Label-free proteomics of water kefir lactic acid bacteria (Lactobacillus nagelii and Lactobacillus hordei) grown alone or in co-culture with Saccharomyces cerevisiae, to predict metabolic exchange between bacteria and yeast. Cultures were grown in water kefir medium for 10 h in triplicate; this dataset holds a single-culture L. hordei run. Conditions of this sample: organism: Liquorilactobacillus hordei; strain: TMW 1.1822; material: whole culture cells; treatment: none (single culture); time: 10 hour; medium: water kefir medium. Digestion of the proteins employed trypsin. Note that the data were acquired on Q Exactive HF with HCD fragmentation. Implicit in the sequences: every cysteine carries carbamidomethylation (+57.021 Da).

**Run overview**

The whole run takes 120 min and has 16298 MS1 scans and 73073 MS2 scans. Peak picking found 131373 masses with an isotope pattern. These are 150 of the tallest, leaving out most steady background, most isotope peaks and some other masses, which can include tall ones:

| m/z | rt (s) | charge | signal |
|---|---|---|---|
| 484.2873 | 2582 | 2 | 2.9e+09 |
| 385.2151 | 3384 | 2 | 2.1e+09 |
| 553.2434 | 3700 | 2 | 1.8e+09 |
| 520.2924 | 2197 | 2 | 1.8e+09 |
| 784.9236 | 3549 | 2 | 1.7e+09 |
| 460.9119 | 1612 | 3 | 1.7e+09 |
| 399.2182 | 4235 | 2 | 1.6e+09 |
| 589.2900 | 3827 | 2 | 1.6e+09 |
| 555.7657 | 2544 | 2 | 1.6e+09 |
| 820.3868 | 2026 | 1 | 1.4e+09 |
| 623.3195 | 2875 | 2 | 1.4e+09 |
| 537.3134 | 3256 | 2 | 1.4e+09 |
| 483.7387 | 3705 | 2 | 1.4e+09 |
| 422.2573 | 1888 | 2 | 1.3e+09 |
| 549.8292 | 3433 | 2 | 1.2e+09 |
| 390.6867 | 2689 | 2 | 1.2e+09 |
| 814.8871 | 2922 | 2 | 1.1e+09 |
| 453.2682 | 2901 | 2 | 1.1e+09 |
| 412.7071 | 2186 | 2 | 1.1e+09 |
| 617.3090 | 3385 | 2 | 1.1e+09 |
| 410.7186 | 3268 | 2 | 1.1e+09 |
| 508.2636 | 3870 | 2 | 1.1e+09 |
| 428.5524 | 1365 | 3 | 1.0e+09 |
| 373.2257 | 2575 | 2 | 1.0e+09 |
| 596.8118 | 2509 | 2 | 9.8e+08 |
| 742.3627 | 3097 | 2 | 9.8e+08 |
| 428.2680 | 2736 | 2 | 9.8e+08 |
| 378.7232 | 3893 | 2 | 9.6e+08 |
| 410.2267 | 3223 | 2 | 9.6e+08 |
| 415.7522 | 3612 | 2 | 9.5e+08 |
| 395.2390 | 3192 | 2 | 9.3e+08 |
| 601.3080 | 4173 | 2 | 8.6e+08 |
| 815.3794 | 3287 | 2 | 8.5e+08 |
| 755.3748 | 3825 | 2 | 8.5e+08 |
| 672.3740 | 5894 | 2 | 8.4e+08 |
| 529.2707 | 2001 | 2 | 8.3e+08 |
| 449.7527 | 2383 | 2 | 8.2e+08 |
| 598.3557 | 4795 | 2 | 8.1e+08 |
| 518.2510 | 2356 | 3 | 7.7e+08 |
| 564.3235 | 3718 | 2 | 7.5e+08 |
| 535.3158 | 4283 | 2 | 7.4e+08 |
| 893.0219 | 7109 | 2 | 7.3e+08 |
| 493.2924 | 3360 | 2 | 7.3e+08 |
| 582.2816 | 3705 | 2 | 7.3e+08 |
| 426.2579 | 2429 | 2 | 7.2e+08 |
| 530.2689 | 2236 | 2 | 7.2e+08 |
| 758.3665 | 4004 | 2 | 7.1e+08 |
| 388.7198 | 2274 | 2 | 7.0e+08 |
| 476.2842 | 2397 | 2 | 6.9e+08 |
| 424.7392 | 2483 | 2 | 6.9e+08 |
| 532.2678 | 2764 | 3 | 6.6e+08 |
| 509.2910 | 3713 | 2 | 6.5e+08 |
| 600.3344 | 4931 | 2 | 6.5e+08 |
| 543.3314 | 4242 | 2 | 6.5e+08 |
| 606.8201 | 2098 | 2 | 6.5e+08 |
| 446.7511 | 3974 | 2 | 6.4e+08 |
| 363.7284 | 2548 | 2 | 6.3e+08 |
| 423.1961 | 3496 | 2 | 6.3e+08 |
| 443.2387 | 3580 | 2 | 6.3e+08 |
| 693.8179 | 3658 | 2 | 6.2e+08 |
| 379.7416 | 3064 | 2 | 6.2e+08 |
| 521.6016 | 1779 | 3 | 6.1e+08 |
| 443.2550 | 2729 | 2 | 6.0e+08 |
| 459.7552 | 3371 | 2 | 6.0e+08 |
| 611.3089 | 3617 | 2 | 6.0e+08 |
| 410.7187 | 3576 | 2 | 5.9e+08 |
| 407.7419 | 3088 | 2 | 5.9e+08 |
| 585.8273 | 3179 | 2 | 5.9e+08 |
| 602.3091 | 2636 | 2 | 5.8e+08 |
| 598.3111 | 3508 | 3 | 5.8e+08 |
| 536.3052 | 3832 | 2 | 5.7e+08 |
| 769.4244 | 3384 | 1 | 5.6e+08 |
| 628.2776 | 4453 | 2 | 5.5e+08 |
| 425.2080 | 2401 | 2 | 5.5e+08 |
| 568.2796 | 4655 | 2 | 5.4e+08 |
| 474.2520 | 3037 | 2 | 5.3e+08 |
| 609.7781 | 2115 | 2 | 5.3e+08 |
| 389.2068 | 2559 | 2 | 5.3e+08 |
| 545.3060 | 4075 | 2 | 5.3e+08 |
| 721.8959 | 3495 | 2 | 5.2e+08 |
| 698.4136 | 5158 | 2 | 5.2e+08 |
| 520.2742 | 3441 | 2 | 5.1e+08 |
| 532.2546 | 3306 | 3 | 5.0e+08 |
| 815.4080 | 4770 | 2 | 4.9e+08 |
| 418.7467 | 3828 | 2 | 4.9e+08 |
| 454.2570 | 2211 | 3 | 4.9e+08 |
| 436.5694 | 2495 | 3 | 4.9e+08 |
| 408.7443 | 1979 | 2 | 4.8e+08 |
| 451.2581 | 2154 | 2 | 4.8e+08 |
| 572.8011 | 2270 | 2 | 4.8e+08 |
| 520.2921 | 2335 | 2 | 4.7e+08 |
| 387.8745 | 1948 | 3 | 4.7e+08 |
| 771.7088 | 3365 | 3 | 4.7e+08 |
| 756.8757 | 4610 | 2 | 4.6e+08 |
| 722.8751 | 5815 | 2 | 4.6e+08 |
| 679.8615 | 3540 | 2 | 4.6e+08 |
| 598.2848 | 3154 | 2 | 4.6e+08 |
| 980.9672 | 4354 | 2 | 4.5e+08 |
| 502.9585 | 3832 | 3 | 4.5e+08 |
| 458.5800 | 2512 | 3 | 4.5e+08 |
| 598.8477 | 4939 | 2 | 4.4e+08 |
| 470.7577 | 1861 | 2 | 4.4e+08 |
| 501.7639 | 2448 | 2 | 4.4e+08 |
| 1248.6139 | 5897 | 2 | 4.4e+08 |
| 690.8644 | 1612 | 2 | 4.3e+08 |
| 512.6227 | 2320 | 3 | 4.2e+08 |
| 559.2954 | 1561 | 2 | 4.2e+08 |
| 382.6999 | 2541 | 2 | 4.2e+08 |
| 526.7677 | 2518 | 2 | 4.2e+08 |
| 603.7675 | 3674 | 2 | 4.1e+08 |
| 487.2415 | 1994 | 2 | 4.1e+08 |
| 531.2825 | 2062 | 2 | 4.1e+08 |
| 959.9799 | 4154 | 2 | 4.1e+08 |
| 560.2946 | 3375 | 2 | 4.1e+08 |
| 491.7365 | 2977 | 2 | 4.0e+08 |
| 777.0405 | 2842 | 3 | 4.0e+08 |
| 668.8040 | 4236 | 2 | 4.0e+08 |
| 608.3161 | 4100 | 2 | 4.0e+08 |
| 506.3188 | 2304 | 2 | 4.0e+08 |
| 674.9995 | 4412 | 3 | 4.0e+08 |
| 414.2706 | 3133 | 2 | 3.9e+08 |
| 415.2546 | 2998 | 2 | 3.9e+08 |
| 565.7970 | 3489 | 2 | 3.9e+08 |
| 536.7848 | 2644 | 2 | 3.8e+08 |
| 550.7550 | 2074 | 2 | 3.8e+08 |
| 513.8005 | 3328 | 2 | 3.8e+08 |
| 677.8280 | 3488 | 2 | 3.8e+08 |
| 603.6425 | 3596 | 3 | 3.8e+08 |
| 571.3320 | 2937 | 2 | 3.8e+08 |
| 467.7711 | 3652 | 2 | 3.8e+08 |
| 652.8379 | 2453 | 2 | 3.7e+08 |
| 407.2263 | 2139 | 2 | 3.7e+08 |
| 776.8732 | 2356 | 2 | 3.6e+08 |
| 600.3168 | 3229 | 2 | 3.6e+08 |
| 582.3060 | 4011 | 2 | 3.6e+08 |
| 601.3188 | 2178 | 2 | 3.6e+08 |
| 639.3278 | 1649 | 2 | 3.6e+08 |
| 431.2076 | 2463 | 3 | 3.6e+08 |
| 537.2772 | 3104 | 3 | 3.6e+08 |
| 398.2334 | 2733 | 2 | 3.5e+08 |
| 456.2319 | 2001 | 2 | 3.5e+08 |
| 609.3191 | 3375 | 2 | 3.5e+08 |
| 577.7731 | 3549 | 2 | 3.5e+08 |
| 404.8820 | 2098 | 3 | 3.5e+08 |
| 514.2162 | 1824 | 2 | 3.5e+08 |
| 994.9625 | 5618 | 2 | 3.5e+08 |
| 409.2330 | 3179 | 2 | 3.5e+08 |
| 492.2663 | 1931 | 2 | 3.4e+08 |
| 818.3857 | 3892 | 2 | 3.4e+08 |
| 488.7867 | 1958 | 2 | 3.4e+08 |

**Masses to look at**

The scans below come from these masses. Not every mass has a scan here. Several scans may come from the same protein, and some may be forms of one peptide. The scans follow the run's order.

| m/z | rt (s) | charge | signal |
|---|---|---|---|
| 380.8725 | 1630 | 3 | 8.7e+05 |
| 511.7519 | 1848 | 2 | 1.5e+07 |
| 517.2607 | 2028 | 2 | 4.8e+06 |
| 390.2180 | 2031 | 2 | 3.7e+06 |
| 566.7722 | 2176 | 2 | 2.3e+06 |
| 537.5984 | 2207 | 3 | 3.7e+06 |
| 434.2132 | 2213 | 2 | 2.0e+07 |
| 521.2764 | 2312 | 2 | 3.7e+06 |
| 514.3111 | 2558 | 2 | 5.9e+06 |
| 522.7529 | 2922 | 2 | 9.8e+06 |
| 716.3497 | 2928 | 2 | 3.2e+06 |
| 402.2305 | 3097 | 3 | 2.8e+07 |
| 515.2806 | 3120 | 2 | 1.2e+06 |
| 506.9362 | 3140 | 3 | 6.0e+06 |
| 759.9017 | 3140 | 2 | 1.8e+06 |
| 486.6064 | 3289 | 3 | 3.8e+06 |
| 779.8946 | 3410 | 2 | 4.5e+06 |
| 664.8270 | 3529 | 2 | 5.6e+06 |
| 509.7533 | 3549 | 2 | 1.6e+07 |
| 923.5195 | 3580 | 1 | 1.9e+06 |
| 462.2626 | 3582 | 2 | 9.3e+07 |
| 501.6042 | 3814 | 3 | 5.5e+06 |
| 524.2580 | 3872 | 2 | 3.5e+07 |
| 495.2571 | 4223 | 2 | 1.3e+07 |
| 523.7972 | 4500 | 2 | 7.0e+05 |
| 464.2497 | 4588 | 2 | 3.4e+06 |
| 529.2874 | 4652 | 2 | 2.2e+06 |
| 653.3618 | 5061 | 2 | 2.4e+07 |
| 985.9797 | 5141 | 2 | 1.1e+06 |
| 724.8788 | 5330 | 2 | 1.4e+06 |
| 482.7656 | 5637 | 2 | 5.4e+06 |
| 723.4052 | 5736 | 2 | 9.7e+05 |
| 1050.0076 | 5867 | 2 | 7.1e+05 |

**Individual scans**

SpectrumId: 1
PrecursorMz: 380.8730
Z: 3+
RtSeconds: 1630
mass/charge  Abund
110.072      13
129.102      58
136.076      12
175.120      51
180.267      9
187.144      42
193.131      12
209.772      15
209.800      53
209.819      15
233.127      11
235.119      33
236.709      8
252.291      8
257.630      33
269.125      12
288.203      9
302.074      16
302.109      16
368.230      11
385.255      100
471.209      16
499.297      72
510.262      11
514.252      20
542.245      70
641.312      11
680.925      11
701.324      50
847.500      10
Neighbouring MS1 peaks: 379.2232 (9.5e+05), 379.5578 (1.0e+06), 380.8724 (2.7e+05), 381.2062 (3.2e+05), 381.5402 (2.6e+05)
Possible sequences:
* PETSVQNPLR 0.98
Fragment matches: 175.12: y1, 288.20: y2, 385.26: y3, 193.13: y3²⁺, 499.30: y4, 514.25: b5, 368.23: y3-NH3

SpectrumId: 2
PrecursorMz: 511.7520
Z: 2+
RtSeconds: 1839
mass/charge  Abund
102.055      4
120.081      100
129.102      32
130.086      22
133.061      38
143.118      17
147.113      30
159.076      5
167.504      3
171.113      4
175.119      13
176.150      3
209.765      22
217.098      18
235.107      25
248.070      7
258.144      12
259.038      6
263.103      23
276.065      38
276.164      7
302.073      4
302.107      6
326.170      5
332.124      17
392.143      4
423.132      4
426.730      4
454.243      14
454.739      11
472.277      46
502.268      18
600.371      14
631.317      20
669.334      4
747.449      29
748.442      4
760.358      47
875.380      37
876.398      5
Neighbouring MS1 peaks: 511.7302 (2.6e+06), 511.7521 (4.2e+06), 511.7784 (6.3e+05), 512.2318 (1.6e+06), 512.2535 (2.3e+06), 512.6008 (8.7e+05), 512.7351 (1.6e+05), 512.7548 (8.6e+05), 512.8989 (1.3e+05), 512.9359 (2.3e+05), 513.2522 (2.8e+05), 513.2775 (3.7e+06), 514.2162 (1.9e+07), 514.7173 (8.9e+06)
Possible sequences:
* DCFKPVEK 0.99
Fragment matches: 147.11: y1, 472.28: y4, 600.37: y5, 747.45: y6, 454.24: y7²⁺, 276.07: b2, 423.13: b3, 876.40: b7, 129.10: y1-H2O, 130.09: y1-NH3, 258.14: y2-H2O, 248.07: a2, 326.17: internal PVE, 102.06: imm. E, 120.08: imm. F
Probable second peptide in the scan: FDEENNVR, charge 2, m/z 511.73; its peaks: 175.12: y1, 263.10: b2, 392.14: b3, 631.32: y5, 760.36: y6, 875.38: y7

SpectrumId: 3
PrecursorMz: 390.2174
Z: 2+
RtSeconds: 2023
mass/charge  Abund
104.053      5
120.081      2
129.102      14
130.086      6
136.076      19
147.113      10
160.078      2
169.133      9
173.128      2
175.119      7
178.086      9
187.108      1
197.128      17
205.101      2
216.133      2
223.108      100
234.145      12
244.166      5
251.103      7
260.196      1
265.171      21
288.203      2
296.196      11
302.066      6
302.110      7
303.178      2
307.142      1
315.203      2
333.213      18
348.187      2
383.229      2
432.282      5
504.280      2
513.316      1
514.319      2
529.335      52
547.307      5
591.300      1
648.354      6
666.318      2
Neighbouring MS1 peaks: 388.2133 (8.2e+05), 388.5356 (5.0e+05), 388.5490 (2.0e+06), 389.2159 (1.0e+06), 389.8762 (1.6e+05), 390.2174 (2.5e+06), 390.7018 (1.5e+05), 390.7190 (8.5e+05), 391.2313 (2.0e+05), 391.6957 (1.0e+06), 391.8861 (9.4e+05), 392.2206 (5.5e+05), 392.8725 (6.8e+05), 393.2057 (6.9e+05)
Possible sequences:
* SYPVVSK 0.99
Fragment matches: 147.11: y1, 234.15: y2, 333.21: y3, 432.28: y4, 529.34: y5, 265.17: y5²⁺, 251.10: b2, 129.10: y1-H2O, 130.09: y1-NH3, 216.13: y2-H2O, 315.20: y3-H2O, 223.11: a2, 169.13: internal PV-CO, 187.11: internal VS, 197.13: internal PV, 296.20: internal PVV, 383.23: internal PVVS, 136.08: imm. Y

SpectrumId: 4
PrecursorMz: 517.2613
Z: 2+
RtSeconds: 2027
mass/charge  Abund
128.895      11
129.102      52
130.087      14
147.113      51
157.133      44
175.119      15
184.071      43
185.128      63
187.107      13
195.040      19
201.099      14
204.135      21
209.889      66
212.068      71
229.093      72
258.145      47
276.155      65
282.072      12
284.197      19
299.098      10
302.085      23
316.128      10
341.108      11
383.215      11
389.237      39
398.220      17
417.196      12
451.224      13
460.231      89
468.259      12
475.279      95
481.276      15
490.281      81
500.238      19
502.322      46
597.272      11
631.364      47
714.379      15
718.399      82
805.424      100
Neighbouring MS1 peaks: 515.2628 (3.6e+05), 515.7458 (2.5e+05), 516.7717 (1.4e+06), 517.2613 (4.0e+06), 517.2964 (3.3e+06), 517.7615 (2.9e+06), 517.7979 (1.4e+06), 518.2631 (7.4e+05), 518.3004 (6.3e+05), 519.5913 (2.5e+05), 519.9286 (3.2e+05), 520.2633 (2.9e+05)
Possible sequences:
* NNSSELIEK 0.99
Fragment matches: 147.11: y1, 276.16: y2, 389.24: y3, 502.32: y4, 631.36: y5, 718.40: y6, 805.42: y7, 229.09: b2, 316.13: b3, 129.10: y1-H2O, 130.09: y1-NH3, 258.15: y2-H2O, 212.07: b2-NH3, 299.10: b3-NH3, 201.10: a2, 417.20: internal SSEL

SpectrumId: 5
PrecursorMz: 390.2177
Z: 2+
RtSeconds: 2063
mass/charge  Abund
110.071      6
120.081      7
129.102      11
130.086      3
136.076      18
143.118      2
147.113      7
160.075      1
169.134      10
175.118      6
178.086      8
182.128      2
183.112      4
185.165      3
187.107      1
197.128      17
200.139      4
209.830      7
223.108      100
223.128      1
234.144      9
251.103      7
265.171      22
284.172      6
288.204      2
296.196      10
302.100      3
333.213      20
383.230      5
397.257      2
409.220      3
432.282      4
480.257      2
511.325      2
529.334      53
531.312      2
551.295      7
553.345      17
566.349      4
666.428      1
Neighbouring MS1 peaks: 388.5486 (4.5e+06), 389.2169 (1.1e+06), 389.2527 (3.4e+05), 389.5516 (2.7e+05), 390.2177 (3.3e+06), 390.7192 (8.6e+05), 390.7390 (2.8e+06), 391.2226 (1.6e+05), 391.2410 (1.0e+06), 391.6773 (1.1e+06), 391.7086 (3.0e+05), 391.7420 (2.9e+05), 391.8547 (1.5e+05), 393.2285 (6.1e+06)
Same precursor as scan 3. Shared peaks include that scan's b2, y1, y2, y3, y4, y5 and y5²⁺.
Possible sequences:
* SYPVVSK 0.99
Fragment matches: 147.11: y1, 234.14: y2, 333.21: y3, 432.28: y4, 529.33: y5, 265.17: y5²⁺, 251.10: b2, 129.10: y1-H2O, 130.09: y1-NH3, 511.33: y5-H2O, 223.11: a2, 169.13: internal PV-CO, 187.11: internal VS, 197.13: internal PV, 296.20: internal PVV, 383.23: internal PVVS, 136.08: imm. Y

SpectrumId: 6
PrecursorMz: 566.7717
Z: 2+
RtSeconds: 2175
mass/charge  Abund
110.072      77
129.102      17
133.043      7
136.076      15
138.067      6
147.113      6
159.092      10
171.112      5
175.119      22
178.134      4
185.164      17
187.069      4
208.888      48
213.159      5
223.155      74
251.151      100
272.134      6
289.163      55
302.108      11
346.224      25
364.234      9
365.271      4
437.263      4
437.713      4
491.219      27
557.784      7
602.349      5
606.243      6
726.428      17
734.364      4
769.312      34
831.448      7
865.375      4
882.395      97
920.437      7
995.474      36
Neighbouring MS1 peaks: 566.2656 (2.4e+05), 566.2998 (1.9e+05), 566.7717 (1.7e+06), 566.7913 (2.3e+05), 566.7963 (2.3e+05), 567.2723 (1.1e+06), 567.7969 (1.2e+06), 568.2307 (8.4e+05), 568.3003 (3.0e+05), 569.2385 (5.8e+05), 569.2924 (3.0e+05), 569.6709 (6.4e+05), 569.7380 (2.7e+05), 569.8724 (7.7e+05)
Possible sequences:
* HLLYDSDNR 0.99
Fragment matches: 175.12: y1, 289.16: y2, 491.22: y4, 606.24: y5, 769.31: y6, 882.40: y7, 995.47: y8, 251.15: b2, 364.23: b3, 272.13: y2-NH3, 865.38: y7-NH3, 346.22: b3-H2O, 223.16: a2, 110.07: imm. H, 136.08: imm. Y

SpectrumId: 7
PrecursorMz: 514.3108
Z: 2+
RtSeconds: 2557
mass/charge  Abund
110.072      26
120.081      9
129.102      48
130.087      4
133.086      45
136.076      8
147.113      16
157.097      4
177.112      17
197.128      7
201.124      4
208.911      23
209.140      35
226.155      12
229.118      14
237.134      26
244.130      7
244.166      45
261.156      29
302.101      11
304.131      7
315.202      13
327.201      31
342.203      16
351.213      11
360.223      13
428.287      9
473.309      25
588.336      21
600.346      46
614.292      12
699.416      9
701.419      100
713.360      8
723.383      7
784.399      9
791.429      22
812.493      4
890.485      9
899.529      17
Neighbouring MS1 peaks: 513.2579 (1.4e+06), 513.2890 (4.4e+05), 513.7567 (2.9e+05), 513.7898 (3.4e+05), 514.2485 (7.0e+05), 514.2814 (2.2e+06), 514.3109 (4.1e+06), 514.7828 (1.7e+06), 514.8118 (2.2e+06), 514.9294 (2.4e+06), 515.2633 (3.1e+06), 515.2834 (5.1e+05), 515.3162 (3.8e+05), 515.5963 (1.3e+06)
Possible sequences:
* KSILYYLK 0.85
Fragment matches: 147.11: y1, 699.42: y5, 812.49: y6, 899.53: y7, 129.10: y1-H2O, 130.09: y1-NH3, 588.34: b5-NH3, 136.08: imm. Y
Probable second peptide in the scan: HVYDVVAPK, charge 2, m/z 514.28; its peaks: 237.13: b2, 244.17: y2, 315.20: y3, 614.29: b5, 713.36: b6, 784.40: b7, 791.43: y7

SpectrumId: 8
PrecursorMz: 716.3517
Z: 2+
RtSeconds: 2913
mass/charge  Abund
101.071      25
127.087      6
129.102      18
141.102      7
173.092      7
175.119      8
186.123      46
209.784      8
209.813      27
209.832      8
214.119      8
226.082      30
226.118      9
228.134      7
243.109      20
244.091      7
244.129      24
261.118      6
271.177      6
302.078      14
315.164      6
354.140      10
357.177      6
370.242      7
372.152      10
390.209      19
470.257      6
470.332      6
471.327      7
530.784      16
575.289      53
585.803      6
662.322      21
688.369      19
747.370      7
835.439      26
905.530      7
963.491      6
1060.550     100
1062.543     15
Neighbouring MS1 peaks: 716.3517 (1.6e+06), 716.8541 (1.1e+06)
Possible sequences:
* ENQPQFLGQSQR 0.99
Fragment matches: 175.12: y1, 390.21: y3, 575.29: y5, 688.37: y6, 835.44: y7, 963.49: y8, 1060.55: y9, 530.78: y9²⁺, 244.09: b2, 372.15: b3, 585.80: y10-H2O²⁺, 226.08: b2-H2O, 354.14: b3-H2O, 226.12: internal QP, 243.11: internal NQ, 101.07: imm. Q

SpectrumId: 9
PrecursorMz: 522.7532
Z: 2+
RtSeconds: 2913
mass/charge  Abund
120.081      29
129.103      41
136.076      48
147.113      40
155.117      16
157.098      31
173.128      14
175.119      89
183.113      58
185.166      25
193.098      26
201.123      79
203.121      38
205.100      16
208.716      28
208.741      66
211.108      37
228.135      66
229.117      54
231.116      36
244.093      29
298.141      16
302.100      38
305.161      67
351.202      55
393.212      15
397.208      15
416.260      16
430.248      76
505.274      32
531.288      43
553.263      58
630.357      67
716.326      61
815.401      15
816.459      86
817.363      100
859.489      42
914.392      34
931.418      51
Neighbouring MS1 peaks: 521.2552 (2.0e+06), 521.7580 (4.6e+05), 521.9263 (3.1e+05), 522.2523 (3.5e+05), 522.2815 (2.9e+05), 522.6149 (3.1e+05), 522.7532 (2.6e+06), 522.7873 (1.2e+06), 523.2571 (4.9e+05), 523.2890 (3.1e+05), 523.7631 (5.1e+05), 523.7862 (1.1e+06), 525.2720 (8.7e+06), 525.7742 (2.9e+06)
Possible sequences:
* LNTYSDGFK 0.99
Fragment matches: 147.11: y1, 351.20: y3, 553.26: y5, 716.33: y6, 931.42: y8, 228.14: b2, 129.10: y1-H2O, 914.39: y8-NH3, 211.11: b2-NH3, 120.08: imm. F, 136.08: imm. Y

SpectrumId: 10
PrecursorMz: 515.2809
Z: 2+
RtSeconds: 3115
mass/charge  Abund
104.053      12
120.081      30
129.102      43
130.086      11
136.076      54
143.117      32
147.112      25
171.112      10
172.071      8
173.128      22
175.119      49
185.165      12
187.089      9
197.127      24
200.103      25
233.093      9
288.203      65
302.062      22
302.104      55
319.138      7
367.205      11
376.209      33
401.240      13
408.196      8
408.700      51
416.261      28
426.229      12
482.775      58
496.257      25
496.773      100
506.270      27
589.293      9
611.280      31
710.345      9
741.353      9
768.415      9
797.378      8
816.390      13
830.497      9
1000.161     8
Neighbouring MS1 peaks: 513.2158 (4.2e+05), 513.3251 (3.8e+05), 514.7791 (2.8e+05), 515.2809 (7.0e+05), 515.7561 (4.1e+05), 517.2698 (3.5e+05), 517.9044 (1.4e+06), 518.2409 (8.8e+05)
Possible sequences: unassigned

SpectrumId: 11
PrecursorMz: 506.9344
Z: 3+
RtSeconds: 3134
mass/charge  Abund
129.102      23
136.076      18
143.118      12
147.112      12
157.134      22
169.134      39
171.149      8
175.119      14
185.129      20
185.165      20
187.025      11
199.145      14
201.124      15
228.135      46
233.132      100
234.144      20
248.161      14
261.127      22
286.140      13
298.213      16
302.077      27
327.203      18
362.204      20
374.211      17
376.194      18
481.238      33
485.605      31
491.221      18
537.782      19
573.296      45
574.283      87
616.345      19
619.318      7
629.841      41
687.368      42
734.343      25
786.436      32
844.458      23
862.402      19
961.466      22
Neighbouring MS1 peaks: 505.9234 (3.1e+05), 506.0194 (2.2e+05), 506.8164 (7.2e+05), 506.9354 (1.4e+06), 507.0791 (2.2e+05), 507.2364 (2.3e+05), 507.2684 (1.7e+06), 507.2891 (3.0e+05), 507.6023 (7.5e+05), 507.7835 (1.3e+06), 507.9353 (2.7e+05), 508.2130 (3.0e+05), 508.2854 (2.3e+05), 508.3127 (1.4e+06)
Possible sequences:
* M(ox)IIAIVQDKDSNR 0.99
Fragment matches: 175.12: y1, 376.19: y3, 491.22: y4, 619.32: y5, 734.34: y6, 862.40: y7, 961.47: y8, 481.24: y8²⁺, 537.78: y9²⁺, 573.30: y10²⁺, 629.84: y11²⁺, 261.13: b2, 374.21: b3, 233.13: a2, 485.61: prec-CH4SO³⁺, 298.21: internal IIA

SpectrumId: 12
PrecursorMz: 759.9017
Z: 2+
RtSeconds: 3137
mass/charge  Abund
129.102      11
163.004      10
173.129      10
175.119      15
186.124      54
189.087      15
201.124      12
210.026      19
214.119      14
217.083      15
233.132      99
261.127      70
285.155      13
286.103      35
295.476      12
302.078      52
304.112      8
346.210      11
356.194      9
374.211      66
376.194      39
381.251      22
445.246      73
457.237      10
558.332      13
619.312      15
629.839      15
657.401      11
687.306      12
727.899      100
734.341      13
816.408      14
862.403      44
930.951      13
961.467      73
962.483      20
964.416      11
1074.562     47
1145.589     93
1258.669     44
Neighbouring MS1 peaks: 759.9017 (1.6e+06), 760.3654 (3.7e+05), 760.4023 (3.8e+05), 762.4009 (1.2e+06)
The same neutral mass as scan 11, in a different charge state and at about the same time. The peaks in common include scan 11's b3, y1, y3, y5, y6, y7, y8 and y11²⁺.
Possible sequences:
* M(ox)IIAIVQDKDSNR 0.99
Fragment matches: 175.12: y1, 376.19: y3, 619.31: y5, 734.34: y6, 862.40: y7, 961.47: y8, 1074.56: y9, 1145.59: y10, 1258.67: y11, 629.84: y11²⁺, 261.13: b2, 374.21: b3, 445.25: b4, 558.33: b5, 657.40: b6, 356.19: b3-H2O, 381.25: b4-CH4SO, 233.13: a2, 346.21: a3, 727.90: prec-CH4SO²⁺

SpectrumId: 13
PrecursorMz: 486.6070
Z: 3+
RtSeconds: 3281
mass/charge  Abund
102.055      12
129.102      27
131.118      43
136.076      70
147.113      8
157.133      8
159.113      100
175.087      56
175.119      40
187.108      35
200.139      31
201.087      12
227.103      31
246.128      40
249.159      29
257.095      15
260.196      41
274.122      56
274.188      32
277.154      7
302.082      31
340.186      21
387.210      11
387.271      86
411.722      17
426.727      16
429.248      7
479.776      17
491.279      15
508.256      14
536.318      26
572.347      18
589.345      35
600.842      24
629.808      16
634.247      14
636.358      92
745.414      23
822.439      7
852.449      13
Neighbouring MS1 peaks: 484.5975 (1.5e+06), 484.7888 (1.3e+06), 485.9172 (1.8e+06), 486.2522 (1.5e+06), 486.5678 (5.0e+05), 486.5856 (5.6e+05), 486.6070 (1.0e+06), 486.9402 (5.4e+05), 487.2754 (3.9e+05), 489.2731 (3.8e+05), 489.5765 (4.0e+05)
Possible sequences:
* SVAELTSGATPLRR 0.90
Fragment matches: 175.12: y1, 429.25: y8²⁺, 479.78: y9²⁺, 536.32: y10²⁺, 600.84: y11²⁺, 636.36: y12²⁺, 187.11: b2, 159.11: a2, 102.06: imm. E

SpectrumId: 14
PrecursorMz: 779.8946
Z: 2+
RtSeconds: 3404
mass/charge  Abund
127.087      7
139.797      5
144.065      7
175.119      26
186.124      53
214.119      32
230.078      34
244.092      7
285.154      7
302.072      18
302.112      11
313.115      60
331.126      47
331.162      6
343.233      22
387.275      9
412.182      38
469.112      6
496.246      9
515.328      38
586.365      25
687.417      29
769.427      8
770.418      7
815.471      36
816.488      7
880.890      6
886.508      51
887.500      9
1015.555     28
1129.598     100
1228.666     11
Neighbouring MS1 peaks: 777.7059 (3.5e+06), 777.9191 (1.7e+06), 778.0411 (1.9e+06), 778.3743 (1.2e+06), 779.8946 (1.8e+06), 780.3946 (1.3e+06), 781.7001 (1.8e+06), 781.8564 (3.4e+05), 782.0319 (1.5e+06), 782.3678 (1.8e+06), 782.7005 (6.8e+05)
Possible sequences:
* DNTVNEAQTAGAIVR 0.99
Fragment matches: 175.12: y1, 387.28: y3, 515.33: y5, 586.37: y6, 687.42: y7, 815.47: y8, 886.51: y9, 1015.56: y10, 1129.60: y11, 1228.67: y12, 230.08: b2, 331.13: b3, 313.12: b3-H2O, 412.18: b4-H2O, 186.12: internal VN-CO, 214.12: internal VN, 244.09: internal NE

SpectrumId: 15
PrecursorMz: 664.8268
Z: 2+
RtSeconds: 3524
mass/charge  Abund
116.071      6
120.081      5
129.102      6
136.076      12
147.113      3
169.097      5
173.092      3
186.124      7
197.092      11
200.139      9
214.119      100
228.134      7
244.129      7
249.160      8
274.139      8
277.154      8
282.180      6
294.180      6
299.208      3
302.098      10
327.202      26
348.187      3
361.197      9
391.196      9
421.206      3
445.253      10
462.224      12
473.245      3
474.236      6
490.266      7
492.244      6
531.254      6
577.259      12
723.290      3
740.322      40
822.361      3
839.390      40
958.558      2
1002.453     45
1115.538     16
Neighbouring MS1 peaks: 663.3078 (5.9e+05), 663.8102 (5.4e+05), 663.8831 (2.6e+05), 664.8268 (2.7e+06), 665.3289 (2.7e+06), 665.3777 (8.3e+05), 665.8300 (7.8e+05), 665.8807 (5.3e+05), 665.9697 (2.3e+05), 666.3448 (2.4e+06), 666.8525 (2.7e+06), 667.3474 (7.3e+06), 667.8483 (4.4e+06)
Possible sequences:
* VNIYVYDNNSK 0.99
Fragment matches: 147.11: y1, 348.19: y3, 577.26: y5, 740.32: y6, 839.39: y7, 1002.45: y8, 1115.54: y9, 214.12: b2, 327.20: b3, 490.27: b4, 129.10: y1-H2O, 723.29: y6-NH3, 822.36: y7-NH3, 197.09: b2-NH3, 473.25: b4-NH3, 186.12: a2, 299.21: a3, 200.14: internal NI-CO, 228.13: internal NI, 249.16: internal IY-CO, 277.15: internal IY, 391.20: internal NIY, 136.08: imm. Y

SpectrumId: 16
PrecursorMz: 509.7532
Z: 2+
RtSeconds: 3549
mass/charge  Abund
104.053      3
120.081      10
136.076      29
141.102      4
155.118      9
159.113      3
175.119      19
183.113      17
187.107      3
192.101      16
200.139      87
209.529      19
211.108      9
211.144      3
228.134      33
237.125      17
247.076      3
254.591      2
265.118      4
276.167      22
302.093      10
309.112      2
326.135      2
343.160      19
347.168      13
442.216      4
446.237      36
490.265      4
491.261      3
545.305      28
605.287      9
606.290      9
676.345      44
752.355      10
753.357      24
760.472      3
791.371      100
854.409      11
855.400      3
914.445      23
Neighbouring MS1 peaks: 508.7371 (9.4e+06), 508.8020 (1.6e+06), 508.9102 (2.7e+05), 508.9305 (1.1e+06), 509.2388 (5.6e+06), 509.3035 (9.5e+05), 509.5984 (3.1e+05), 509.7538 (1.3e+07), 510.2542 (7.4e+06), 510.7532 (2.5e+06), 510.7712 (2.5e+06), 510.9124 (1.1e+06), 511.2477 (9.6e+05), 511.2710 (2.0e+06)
Possible sequences:
* NLDMVVGDR 0.99
Fragment matches: 175.12: y1, 347.17: y3, 446.24: y4, 545.31: y5, 676.35: y6, 791.37: y7, 228.13: b2, 343.16: b3, 211.11: b2-NH3, 326.14: b3-NH3, 200.14: a2, 247.08: internal DM, 104.05: imm. M

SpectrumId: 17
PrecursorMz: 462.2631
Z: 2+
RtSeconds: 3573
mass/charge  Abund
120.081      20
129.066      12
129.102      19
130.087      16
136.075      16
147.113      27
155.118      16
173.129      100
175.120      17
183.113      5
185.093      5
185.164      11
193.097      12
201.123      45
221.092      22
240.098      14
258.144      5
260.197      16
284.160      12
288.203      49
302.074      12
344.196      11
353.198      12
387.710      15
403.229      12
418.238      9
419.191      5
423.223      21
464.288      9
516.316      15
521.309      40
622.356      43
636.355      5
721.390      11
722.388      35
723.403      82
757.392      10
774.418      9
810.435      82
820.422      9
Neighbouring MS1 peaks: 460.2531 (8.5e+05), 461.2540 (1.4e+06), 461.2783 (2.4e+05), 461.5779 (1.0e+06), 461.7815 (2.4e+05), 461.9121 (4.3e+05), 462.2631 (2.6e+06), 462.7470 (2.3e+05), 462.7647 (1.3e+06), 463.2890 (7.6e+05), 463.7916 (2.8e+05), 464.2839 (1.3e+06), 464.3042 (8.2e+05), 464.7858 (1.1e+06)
Possible sequences:
* LSTTGGFLK 0.99
Fragment matches: 147.11: y1, 260.20: y2, 464.29: y4, 521.31: y5, 622.36: y6, 723.40: y7, 810.44: y8, 201.12: b2, 129.10: y1-H2O, 130.09: y1-NH3, 353.20: y7-H2O²⁺, 183.11: b2-H2O, 284.16: b3-H2O, 173.13: a2, 120.08: imm. F

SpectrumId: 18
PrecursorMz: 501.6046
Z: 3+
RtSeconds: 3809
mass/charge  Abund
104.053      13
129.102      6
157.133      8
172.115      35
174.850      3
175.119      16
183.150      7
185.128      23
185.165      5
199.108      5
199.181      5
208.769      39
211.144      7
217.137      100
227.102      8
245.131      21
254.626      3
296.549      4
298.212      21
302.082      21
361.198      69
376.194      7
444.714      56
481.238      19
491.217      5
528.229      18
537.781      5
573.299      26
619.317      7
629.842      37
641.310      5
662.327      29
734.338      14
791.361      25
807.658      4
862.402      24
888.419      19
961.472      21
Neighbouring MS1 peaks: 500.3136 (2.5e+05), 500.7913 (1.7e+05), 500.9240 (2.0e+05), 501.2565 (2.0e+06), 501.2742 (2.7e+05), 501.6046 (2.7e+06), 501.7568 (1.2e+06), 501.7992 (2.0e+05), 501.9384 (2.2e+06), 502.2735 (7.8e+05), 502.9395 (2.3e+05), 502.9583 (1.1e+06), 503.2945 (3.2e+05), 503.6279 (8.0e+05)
Relative to scan 11, this peptide measures about 15.99 Da lighter. The peaks in common include that scan's y5, y6, y7, y8, y8²⁺, y9²⁺, y10²⁺ and y11²⁺. Moved by the same mass: scan 11's b2 to 245.13.
Possible sequences:
* MIIAIVQDKDSNR 0.99
Fragment matches: 175.12: y1, 376.19: y3, 491.22: y4, 619.32: y5, 734.34: y6, 862.40: y7, 961.47: y8, 481.24: y8²⁺, 537.78: y9²⁺, 573.30: y10²⁺, 629.84: y11²⁺, 245.13: b2, 217.14: a2, 157.13: internal IA-CO, 185.13: internal IA, 298.21: internal IIA, 104.05: imm. M

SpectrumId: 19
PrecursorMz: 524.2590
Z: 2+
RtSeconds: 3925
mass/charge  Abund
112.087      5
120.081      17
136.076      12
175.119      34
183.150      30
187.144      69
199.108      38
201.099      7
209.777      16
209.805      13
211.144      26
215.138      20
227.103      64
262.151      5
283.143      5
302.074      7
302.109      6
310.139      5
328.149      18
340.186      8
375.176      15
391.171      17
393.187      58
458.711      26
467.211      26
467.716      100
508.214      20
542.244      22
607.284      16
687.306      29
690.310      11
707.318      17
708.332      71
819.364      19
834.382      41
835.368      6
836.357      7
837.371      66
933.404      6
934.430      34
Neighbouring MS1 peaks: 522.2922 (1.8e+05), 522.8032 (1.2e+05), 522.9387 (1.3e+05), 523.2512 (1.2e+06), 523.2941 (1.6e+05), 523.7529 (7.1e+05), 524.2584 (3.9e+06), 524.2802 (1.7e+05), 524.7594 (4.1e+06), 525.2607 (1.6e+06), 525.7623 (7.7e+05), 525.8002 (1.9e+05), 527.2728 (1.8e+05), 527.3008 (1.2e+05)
Possible sequences:
* IPEDWPYK 0.80
Fragment matches: 708.33: y5, 837.37: y6, 934.43: y7, 467.72: y7²⁺, 211.14: b2, 340.19: b3, 819.36: y6-H2O, 458.71: y7-H2O²⁺, 183.15: a2, 136.08: imm. Y

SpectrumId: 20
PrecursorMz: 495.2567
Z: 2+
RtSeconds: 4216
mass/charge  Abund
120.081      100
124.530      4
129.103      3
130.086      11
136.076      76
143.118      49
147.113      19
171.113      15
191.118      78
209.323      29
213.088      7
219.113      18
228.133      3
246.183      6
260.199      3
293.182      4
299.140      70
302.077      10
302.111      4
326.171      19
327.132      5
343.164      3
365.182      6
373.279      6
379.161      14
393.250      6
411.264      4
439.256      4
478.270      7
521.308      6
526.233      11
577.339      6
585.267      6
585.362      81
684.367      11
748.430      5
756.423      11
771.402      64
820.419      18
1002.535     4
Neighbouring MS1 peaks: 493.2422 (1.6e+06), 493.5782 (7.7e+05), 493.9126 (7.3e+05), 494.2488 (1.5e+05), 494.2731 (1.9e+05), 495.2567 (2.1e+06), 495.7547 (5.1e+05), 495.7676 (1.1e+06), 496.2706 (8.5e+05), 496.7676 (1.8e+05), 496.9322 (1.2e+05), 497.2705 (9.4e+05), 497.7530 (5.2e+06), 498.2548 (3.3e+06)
Possible sequences:
* AFSYQFVK 0.99
Fragment matches: 147.11: y1, 246.18: y2, 393.25: y3, 521.31: y4, 684.37: y5, 771.40: y6, 219.11: b2, 129.10: y1-H2O, 130.09: y1-NH3, 191.12: a2, 379.16: internal SYQ, 526.23: internal FSYQ, 120.08: imm. F, 136.08: imm. Y

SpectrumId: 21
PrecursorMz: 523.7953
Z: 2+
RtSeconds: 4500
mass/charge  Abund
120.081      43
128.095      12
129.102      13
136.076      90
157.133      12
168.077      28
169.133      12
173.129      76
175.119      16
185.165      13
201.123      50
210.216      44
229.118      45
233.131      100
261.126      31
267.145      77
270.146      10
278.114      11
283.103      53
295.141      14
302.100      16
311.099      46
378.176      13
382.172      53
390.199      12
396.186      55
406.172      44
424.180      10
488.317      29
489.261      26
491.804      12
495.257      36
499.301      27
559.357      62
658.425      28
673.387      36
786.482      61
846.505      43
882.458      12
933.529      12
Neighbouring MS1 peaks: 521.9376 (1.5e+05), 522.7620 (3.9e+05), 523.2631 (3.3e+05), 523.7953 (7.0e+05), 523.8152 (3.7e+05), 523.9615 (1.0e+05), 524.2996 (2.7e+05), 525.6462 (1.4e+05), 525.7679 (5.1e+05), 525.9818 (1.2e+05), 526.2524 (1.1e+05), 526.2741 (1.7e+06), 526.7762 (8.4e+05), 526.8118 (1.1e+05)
Relative to scan 11, the neutral mass is about 472.21 Da lighter. The peaks in common include that scan's b2. Moved by the same mass: scan 11's y7 to 390.20 (y3 here), y8 to 489.26 (y4 here).
Possible sequences:
* M(ox)IIAIVQDK 0.90
Fragment matches: 390.20: y3, 489.26: y4, 673.39: y6, 786.48: y7, 261.13: b2, 129.10: y1-H2O, 882.46: b8-H2O, 233.13: a2
Probable second peptide in the scan: LSSTVASILR, charge 2, m/z 523.81; its peaks: 175.12: y1, 201.12: b2, 488.32: y4, 559.36: y5, 658.43: y6, 846.51: y8, 933.53: y9

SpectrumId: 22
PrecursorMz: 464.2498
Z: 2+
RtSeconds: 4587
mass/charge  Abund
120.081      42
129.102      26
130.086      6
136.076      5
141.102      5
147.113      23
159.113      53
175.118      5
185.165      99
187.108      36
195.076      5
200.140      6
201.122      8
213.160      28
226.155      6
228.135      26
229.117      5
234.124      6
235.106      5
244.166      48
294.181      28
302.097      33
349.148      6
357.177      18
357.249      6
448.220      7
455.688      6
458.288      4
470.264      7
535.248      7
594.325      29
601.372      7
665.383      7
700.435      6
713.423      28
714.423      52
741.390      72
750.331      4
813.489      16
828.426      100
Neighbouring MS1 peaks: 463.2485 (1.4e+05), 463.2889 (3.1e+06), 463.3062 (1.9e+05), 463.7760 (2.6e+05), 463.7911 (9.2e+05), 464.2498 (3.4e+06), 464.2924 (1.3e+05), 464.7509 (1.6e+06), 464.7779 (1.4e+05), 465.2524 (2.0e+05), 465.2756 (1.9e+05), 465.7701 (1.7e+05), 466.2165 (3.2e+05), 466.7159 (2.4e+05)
Possible sequences:
* VSFSNVFK 0.99
Fragment matches: 147.11: y1, 294.18: y2, 594.33: y5, 741.39: y6, 828.43: y7, 187.11: b2, 535.25: b5, 129.10: y1-H2O, 130.09: y1-NH3, 159.11: a2, 235.11: internal SF, 448.22: internal FSNV, 120.08: imm. F

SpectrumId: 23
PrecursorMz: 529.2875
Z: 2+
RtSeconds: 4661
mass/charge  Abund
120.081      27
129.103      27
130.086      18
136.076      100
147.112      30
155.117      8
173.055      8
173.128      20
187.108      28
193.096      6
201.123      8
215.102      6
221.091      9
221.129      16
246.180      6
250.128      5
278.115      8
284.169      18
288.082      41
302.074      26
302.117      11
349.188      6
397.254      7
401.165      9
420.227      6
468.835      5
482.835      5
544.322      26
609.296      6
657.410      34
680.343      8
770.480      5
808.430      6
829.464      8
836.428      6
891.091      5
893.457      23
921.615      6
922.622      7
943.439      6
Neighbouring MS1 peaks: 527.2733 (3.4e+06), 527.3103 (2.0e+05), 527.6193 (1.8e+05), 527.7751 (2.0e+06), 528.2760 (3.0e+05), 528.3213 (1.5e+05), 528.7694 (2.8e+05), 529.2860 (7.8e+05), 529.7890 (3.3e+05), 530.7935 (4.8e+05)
Possible sequences: not identified

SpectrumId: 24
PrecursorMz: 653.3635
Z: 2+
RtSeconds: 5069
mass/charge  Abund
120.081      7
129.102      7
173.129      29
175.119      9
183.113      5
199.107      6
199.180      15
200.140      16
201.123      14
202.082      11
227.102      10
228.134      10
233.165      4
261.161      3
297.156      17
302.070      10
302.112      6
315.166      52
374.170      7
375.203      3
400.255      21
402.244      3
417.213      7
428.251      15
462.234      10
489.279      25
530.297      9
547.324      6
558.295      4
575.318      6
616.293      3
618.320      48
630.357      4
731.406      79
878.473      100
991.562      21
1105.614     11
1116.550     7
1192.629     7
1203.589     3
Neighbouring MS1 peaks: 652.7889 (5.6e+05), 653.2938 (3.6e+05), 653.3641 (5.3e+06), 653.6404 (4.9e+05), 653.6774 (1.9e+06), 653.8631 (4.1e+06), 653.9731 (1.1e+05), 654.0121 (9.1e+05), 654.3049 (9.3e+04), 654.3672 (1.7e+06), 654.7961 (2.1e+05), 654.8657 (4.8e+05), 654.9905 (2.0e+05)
Possible sequences:
* LSNLFIESNIR 0.99
Fragment matches: 175.12: y1, 402.24: y3, 489.28: y4, 618.32: y5, 731.41: y6, 878.47: y7, 991.56: y8, 1192.63: y10, 201.12: b2, 315.17: b3, 428.25: b4, 575.32: b5, 183.11: b2-H2O, 297.16: b3-H2O, 558.30: b5-NH3, 173.13: a2, 400.26: a4, 547.32: a5, 200.14: internal NL-CO, 202.08: internal SN, 228.13: internal NL, 233.17: internal LF-CO, 261.16: internal LF, 375.20: internal NLF, 462.23: internal SNLF, 120.08: imm. F

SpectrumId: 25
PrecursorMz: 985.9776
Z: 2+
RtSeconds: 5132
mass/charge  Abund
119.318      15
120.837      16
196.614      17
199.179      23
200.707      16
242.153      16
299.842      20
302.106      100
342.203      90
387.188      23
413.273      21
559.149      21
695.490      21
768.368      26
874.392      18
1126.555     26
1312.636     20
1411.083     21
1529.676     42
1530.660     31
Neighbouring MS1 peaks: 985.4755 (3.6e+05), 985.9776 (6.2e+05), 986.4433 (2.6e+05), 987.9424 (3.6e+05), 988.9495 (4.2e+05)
Possible sequences:
* ILDVGCGEGSTLSYIEEK selected as M+1 0.90
Fragment matches: 768.37: y6, 1126.56: y10, 1312.64: y12, 1529.68: y14, 342.20: b3, 387.19: y3-H2O, 199.18: a2

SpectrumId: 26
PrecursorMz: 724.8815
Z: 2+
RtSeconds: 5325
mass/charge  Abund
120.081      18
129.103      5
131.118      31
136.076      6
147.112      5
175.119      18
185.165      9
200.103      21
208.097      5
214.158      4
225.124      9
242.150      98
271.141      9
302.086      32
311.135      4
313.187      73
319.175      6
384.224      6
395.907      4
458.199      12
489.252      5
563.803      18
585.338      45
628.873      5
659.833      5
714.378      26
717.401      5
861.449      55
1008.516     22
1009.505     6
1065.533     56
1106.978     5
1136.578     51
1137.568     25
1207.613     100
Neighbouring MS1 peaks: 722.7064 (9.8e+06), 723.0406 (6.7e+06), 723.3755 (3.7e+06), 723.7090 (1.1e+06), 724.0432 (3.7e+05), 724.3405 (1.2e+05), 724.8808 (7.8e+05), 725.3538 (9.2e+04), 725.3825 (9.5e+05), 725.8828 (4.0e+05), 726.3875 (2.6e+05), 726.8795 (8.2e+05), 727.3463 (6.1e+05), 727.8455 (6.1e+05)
Possible sequences:
* IQAAGFFEPIAER 0.99
Fragment matches: 175.12: y1, 585.34: y5, 714.38: y6, 861.45: y7, 1008.52: y8, 1065.53: y9, 1136.58: y10, 1207.61: y11, 242.15: b2, 313.19: b3, 384.22: b4, 659.83: y12-NH3²⁺, 225.12: b2-NH3, 214.16: a2, 200.10: internal QA, 271.14: internal QAA, 120.08: imm. F

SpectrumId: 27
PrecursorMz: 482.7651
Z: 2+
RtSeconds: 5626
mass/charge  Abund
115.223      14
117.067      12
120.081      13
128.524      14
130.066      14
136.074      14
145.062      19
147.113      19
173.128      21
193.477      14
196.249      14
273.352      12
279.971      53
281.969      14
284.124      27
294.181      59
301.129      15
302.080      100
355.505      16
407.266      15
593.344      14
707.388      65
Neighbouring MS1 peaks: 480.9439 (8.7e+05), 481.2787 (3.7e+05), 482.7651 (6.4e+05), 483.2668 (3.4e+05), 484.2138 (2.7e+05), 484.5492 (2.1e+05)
Possible sequences:
* GSINWLFK 0.99
Fragment matches: 147.11: y1, 294.18: y2, 407.27: y3, 593.34: y4, 707.39: y5, 145.06: b2, 117.07: a2, 120.08: imm. F

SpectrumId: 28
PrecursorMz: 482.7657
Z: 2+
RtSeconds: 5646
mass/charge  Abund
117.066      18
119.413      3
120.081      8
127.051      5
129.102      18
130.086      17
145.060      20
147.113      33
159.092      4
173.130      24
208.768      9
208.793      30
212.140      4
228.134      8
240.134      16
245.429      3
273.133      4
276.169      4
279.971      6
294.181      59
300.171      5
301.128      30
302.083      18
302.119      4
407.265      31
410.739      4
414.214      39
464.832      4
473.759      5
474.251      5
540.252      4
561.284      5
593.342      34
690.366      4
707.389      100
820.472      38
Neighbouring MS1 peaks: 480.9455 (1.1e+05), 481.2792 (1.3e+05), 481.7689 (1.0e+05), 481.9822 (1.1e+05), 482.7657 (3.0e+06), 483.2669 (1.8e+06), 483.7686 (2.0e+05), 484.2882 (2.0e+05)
The same precursor as scan 27 and at about the same time. Recurring here: that scan's b2, y1, y2, y3, y4 and y5.
Possible sequences:
* GSINWLFK 0.99
Fragment matches: 147.11: y1, 294.18: y2, 407.27: y3, 593.34: y4, 707.39: y5, 820.47: y6, 410.74: y6²⁺, 145.06: b2, 129.10: y1-H2O, 130.09: y1-NH3, 276.17: y2-H2O, 690.37: y5-NH3, 127.05: b2-H2O, 240.13: b3-H2O, 540.25: b5-H2O, 117.07: a2, 473.76: prec-H2O²⁺, 474.25: prec-NH3²⁺, 228.13: internal IN, 273.13: internal NW-CO, 300.17: internal WL, 301.13: internal NW, 414.21: internal INW, 561.28: internal NWLF, 120.08: imm. F, 159.09: imm. W

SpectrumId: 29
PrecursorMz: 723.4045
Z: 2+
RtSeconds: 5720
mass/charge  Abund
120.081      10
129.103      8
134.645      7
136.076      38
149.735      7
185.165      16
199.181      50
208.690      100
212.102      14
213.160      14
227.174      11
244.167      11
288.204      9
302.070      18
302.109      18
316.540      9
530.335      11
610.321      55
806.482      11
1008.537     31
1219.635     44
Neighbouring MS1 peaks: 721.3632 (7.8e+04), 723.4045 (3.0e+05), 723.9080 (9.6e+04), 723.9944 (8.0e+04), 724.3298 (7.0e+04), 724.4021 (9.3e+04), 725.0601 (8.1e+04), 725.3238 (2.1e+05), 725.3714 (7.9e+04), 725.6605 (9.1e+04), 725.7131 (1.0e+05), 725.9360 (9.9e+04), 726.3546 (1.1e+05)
Possible sequences:
* IIPNSDYLLELR 0.90
Fragment matches: 288.20: y2, 530.34: y4, 806.48: y6, 1008.54: y8, 1219.64: y10, 610.32: y10²⁺, 227.17: b2, 199.18: a2, 212.10: internal PN, 136.08: imm. Y

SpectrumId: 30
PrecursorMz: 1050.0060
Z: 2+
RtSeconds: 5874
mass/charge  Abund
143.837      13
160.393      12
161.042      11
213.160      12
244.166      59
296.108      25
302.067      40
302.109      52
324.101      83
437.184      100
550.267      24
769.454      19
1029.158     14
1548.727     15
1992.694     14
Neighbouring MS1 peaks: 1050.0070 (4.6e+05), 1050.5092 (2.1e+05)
Possible sequences:
* CYILIDGDDTYPTDVIPK selected as M+1 0.90
Fragment matches: 244.17: y2, 769.45: y7, 1548.73: y14, 324.10: b2, 437.18: b3, 550.27: b4, 296.11: a2, 213.16: internal VI

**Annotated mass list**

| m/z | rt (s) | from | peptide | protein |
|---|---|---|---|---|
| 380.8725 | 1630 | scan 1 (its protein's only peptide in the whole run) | PETSVQNPLR | ESL2 (rests on one peptide) |
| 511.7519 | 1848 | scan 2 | DCFKPVEK | Glycerophosphoryl diester phosphodiesterase membrane domain-containing protein (A0A3Q8CSE8) |
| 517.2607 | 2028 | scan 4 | NNSSELIEK | Glycerophosphoryl diester phosphodiesterase membrane domain-containing protein (A0A3Q8CSE8) |
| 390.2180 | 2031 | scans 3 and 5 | SYPVVSK | Glycosyl transferase (A0A3S6QN93) |
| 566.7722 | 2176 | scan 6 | HLLYDSDNR | 23S rRNA methyltransferase (A0A3S6QSP6) |
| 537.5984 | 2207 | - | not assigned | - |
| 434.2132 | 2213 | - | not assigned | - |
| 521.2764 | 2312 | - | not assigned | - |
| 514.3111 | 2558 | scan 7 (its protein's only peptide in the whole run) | KSILYYLK | RAD24 (rests on one peptide) |
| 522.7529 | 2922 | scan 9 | LNTYSDGFK | Glycosyl transferase (A0A3S6QN93) |
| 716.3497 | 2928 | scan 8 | ENQPQFLGQSQR | Glycerophosphoryl diester phosphodiesterase membrane domain-containing protein (A0A3Q8CSE8) |
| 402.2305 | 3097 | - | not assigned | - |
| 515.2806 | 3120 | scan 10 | not assigned | - |
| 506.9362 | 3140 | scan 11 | M(ox)IIAIVQDKDSNR | Transcriptional regulator (A0A3Q8CCH9) |
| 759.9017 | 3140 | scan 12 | M(ox)IIAIVQDKDSNR | Transcriptional regulator (A0A3Q8CCH9) |
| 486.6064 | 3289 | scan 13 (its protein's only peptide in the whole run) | SVAELTSGATPLRR | Amino acid permease (A0A3S6QT85) (rests on one peptide) |
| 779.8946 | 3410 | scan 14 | DNTVNEAQTAGAIVR | Glycosyl transferase (A0A3S6QN93) |
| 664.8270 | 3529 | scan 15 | VNIYVYDNNSK | Glycosyl transferase (A0A3S6QN93) |
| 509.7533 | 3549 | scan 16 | NLDMVVGDR | Glycosyl transferase (A0A3S6QN93) |
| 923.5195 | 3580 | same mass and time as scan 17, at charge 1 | LSTTGGFLK | Transcriptional regulator (A0A3Q8CCH9) |
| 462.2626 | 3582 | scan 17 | LSTTGGFLK | Transcriptional regulator (A0A3Q8CCH9) |
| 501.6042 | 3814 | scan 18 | MIIAIVQDKDSNR | Transcriptional regulator (A0A3Q8CCH9) |
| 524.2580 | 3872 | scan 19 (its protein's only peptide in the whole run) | IPEDWPYK (uncertain) | RAD27, if the peptide is right (rests on one peptide) |
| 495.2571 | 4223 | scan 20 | AFSYQFVK | Glycosyl transferase (A0A3S6QN93) |
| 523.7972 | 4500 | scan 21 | M(ox)IIAIVQDK | Transcriptional regulator (A0A3Q8CCH9) |
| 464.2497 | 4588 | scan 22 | VSFSNVFK | Glycerophosphoryl diester phosphodiesterase membrane domain-containing protein (A0A3Q8CSE8) |
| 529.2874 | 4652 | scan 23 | not assigned | - |
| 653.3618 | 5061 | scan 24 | LSNLFIESNIR | Transcriptional regulator (A0A3Q8CCH9) |
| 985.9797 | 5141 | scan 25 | ILDVGCGEGSTLSYIEEK selected as M+1 | 23S rRNA methyltransferase (A0A3S6QSP6) |
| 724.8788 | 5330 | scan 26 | IQAAGFFEPIAER | 23S rRNA methyltransferase (A0A3S6QSP6) |
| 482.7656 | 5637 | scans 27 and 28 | GSINWLFK | Glycosyl transferase (A0A3S6QN93) |
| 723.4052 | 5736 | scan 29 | IIPNSDYLLELR | 23S rRNA methyltransferase (A0A3S6QSP6) |
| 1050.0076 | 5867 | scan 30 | CYILIDGDDTYPTDVIPK selected as M+1 | Glycosyl transferase (A0A3S6QN93) |

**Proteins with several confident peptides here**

- Scans 2, 4, 8 and 22: 4 peptides of Glycerophosphoryl diester phosphodiesterase membrane domain-containing protein (BSQ49_02945, A0A3Q8CSE8, Liquorilactobacillus hordei). These scans cover residues 115-122, 191-202, 282-290 and 294-301 of its 309 residues.
- Scans 3, 5, 9, 14, 15, 16, 20, 27, 28 and 30: 8 peptides of Glycosyl transferase (BSQ49_04035, A0A3S6QN93, Liquorilactobacillus hordei). These scans cover residues 35-60, 82-99, 108-116, 139-146, 158-172 and 209-217 of its 313 residues.
- Scans 6, 25, 26 and 29: 4 peptides of 23S rRNA methyltransferase (BSQ49_03325, A0A3S6QSP6, Liquorilactobacillus hordei). These scans cover residues 74-86, 99-116 and 189-209 of its 283 residues.
- Scans 11, 12, 17, 18, 21 and 24: 4 peptides of Transcriptional regulator (BSQ49_02900, A0A3Q8CCH9, Liquorilactobacillus hordei). These scans cover residues 3-26 and 30-38 of its 109 residues.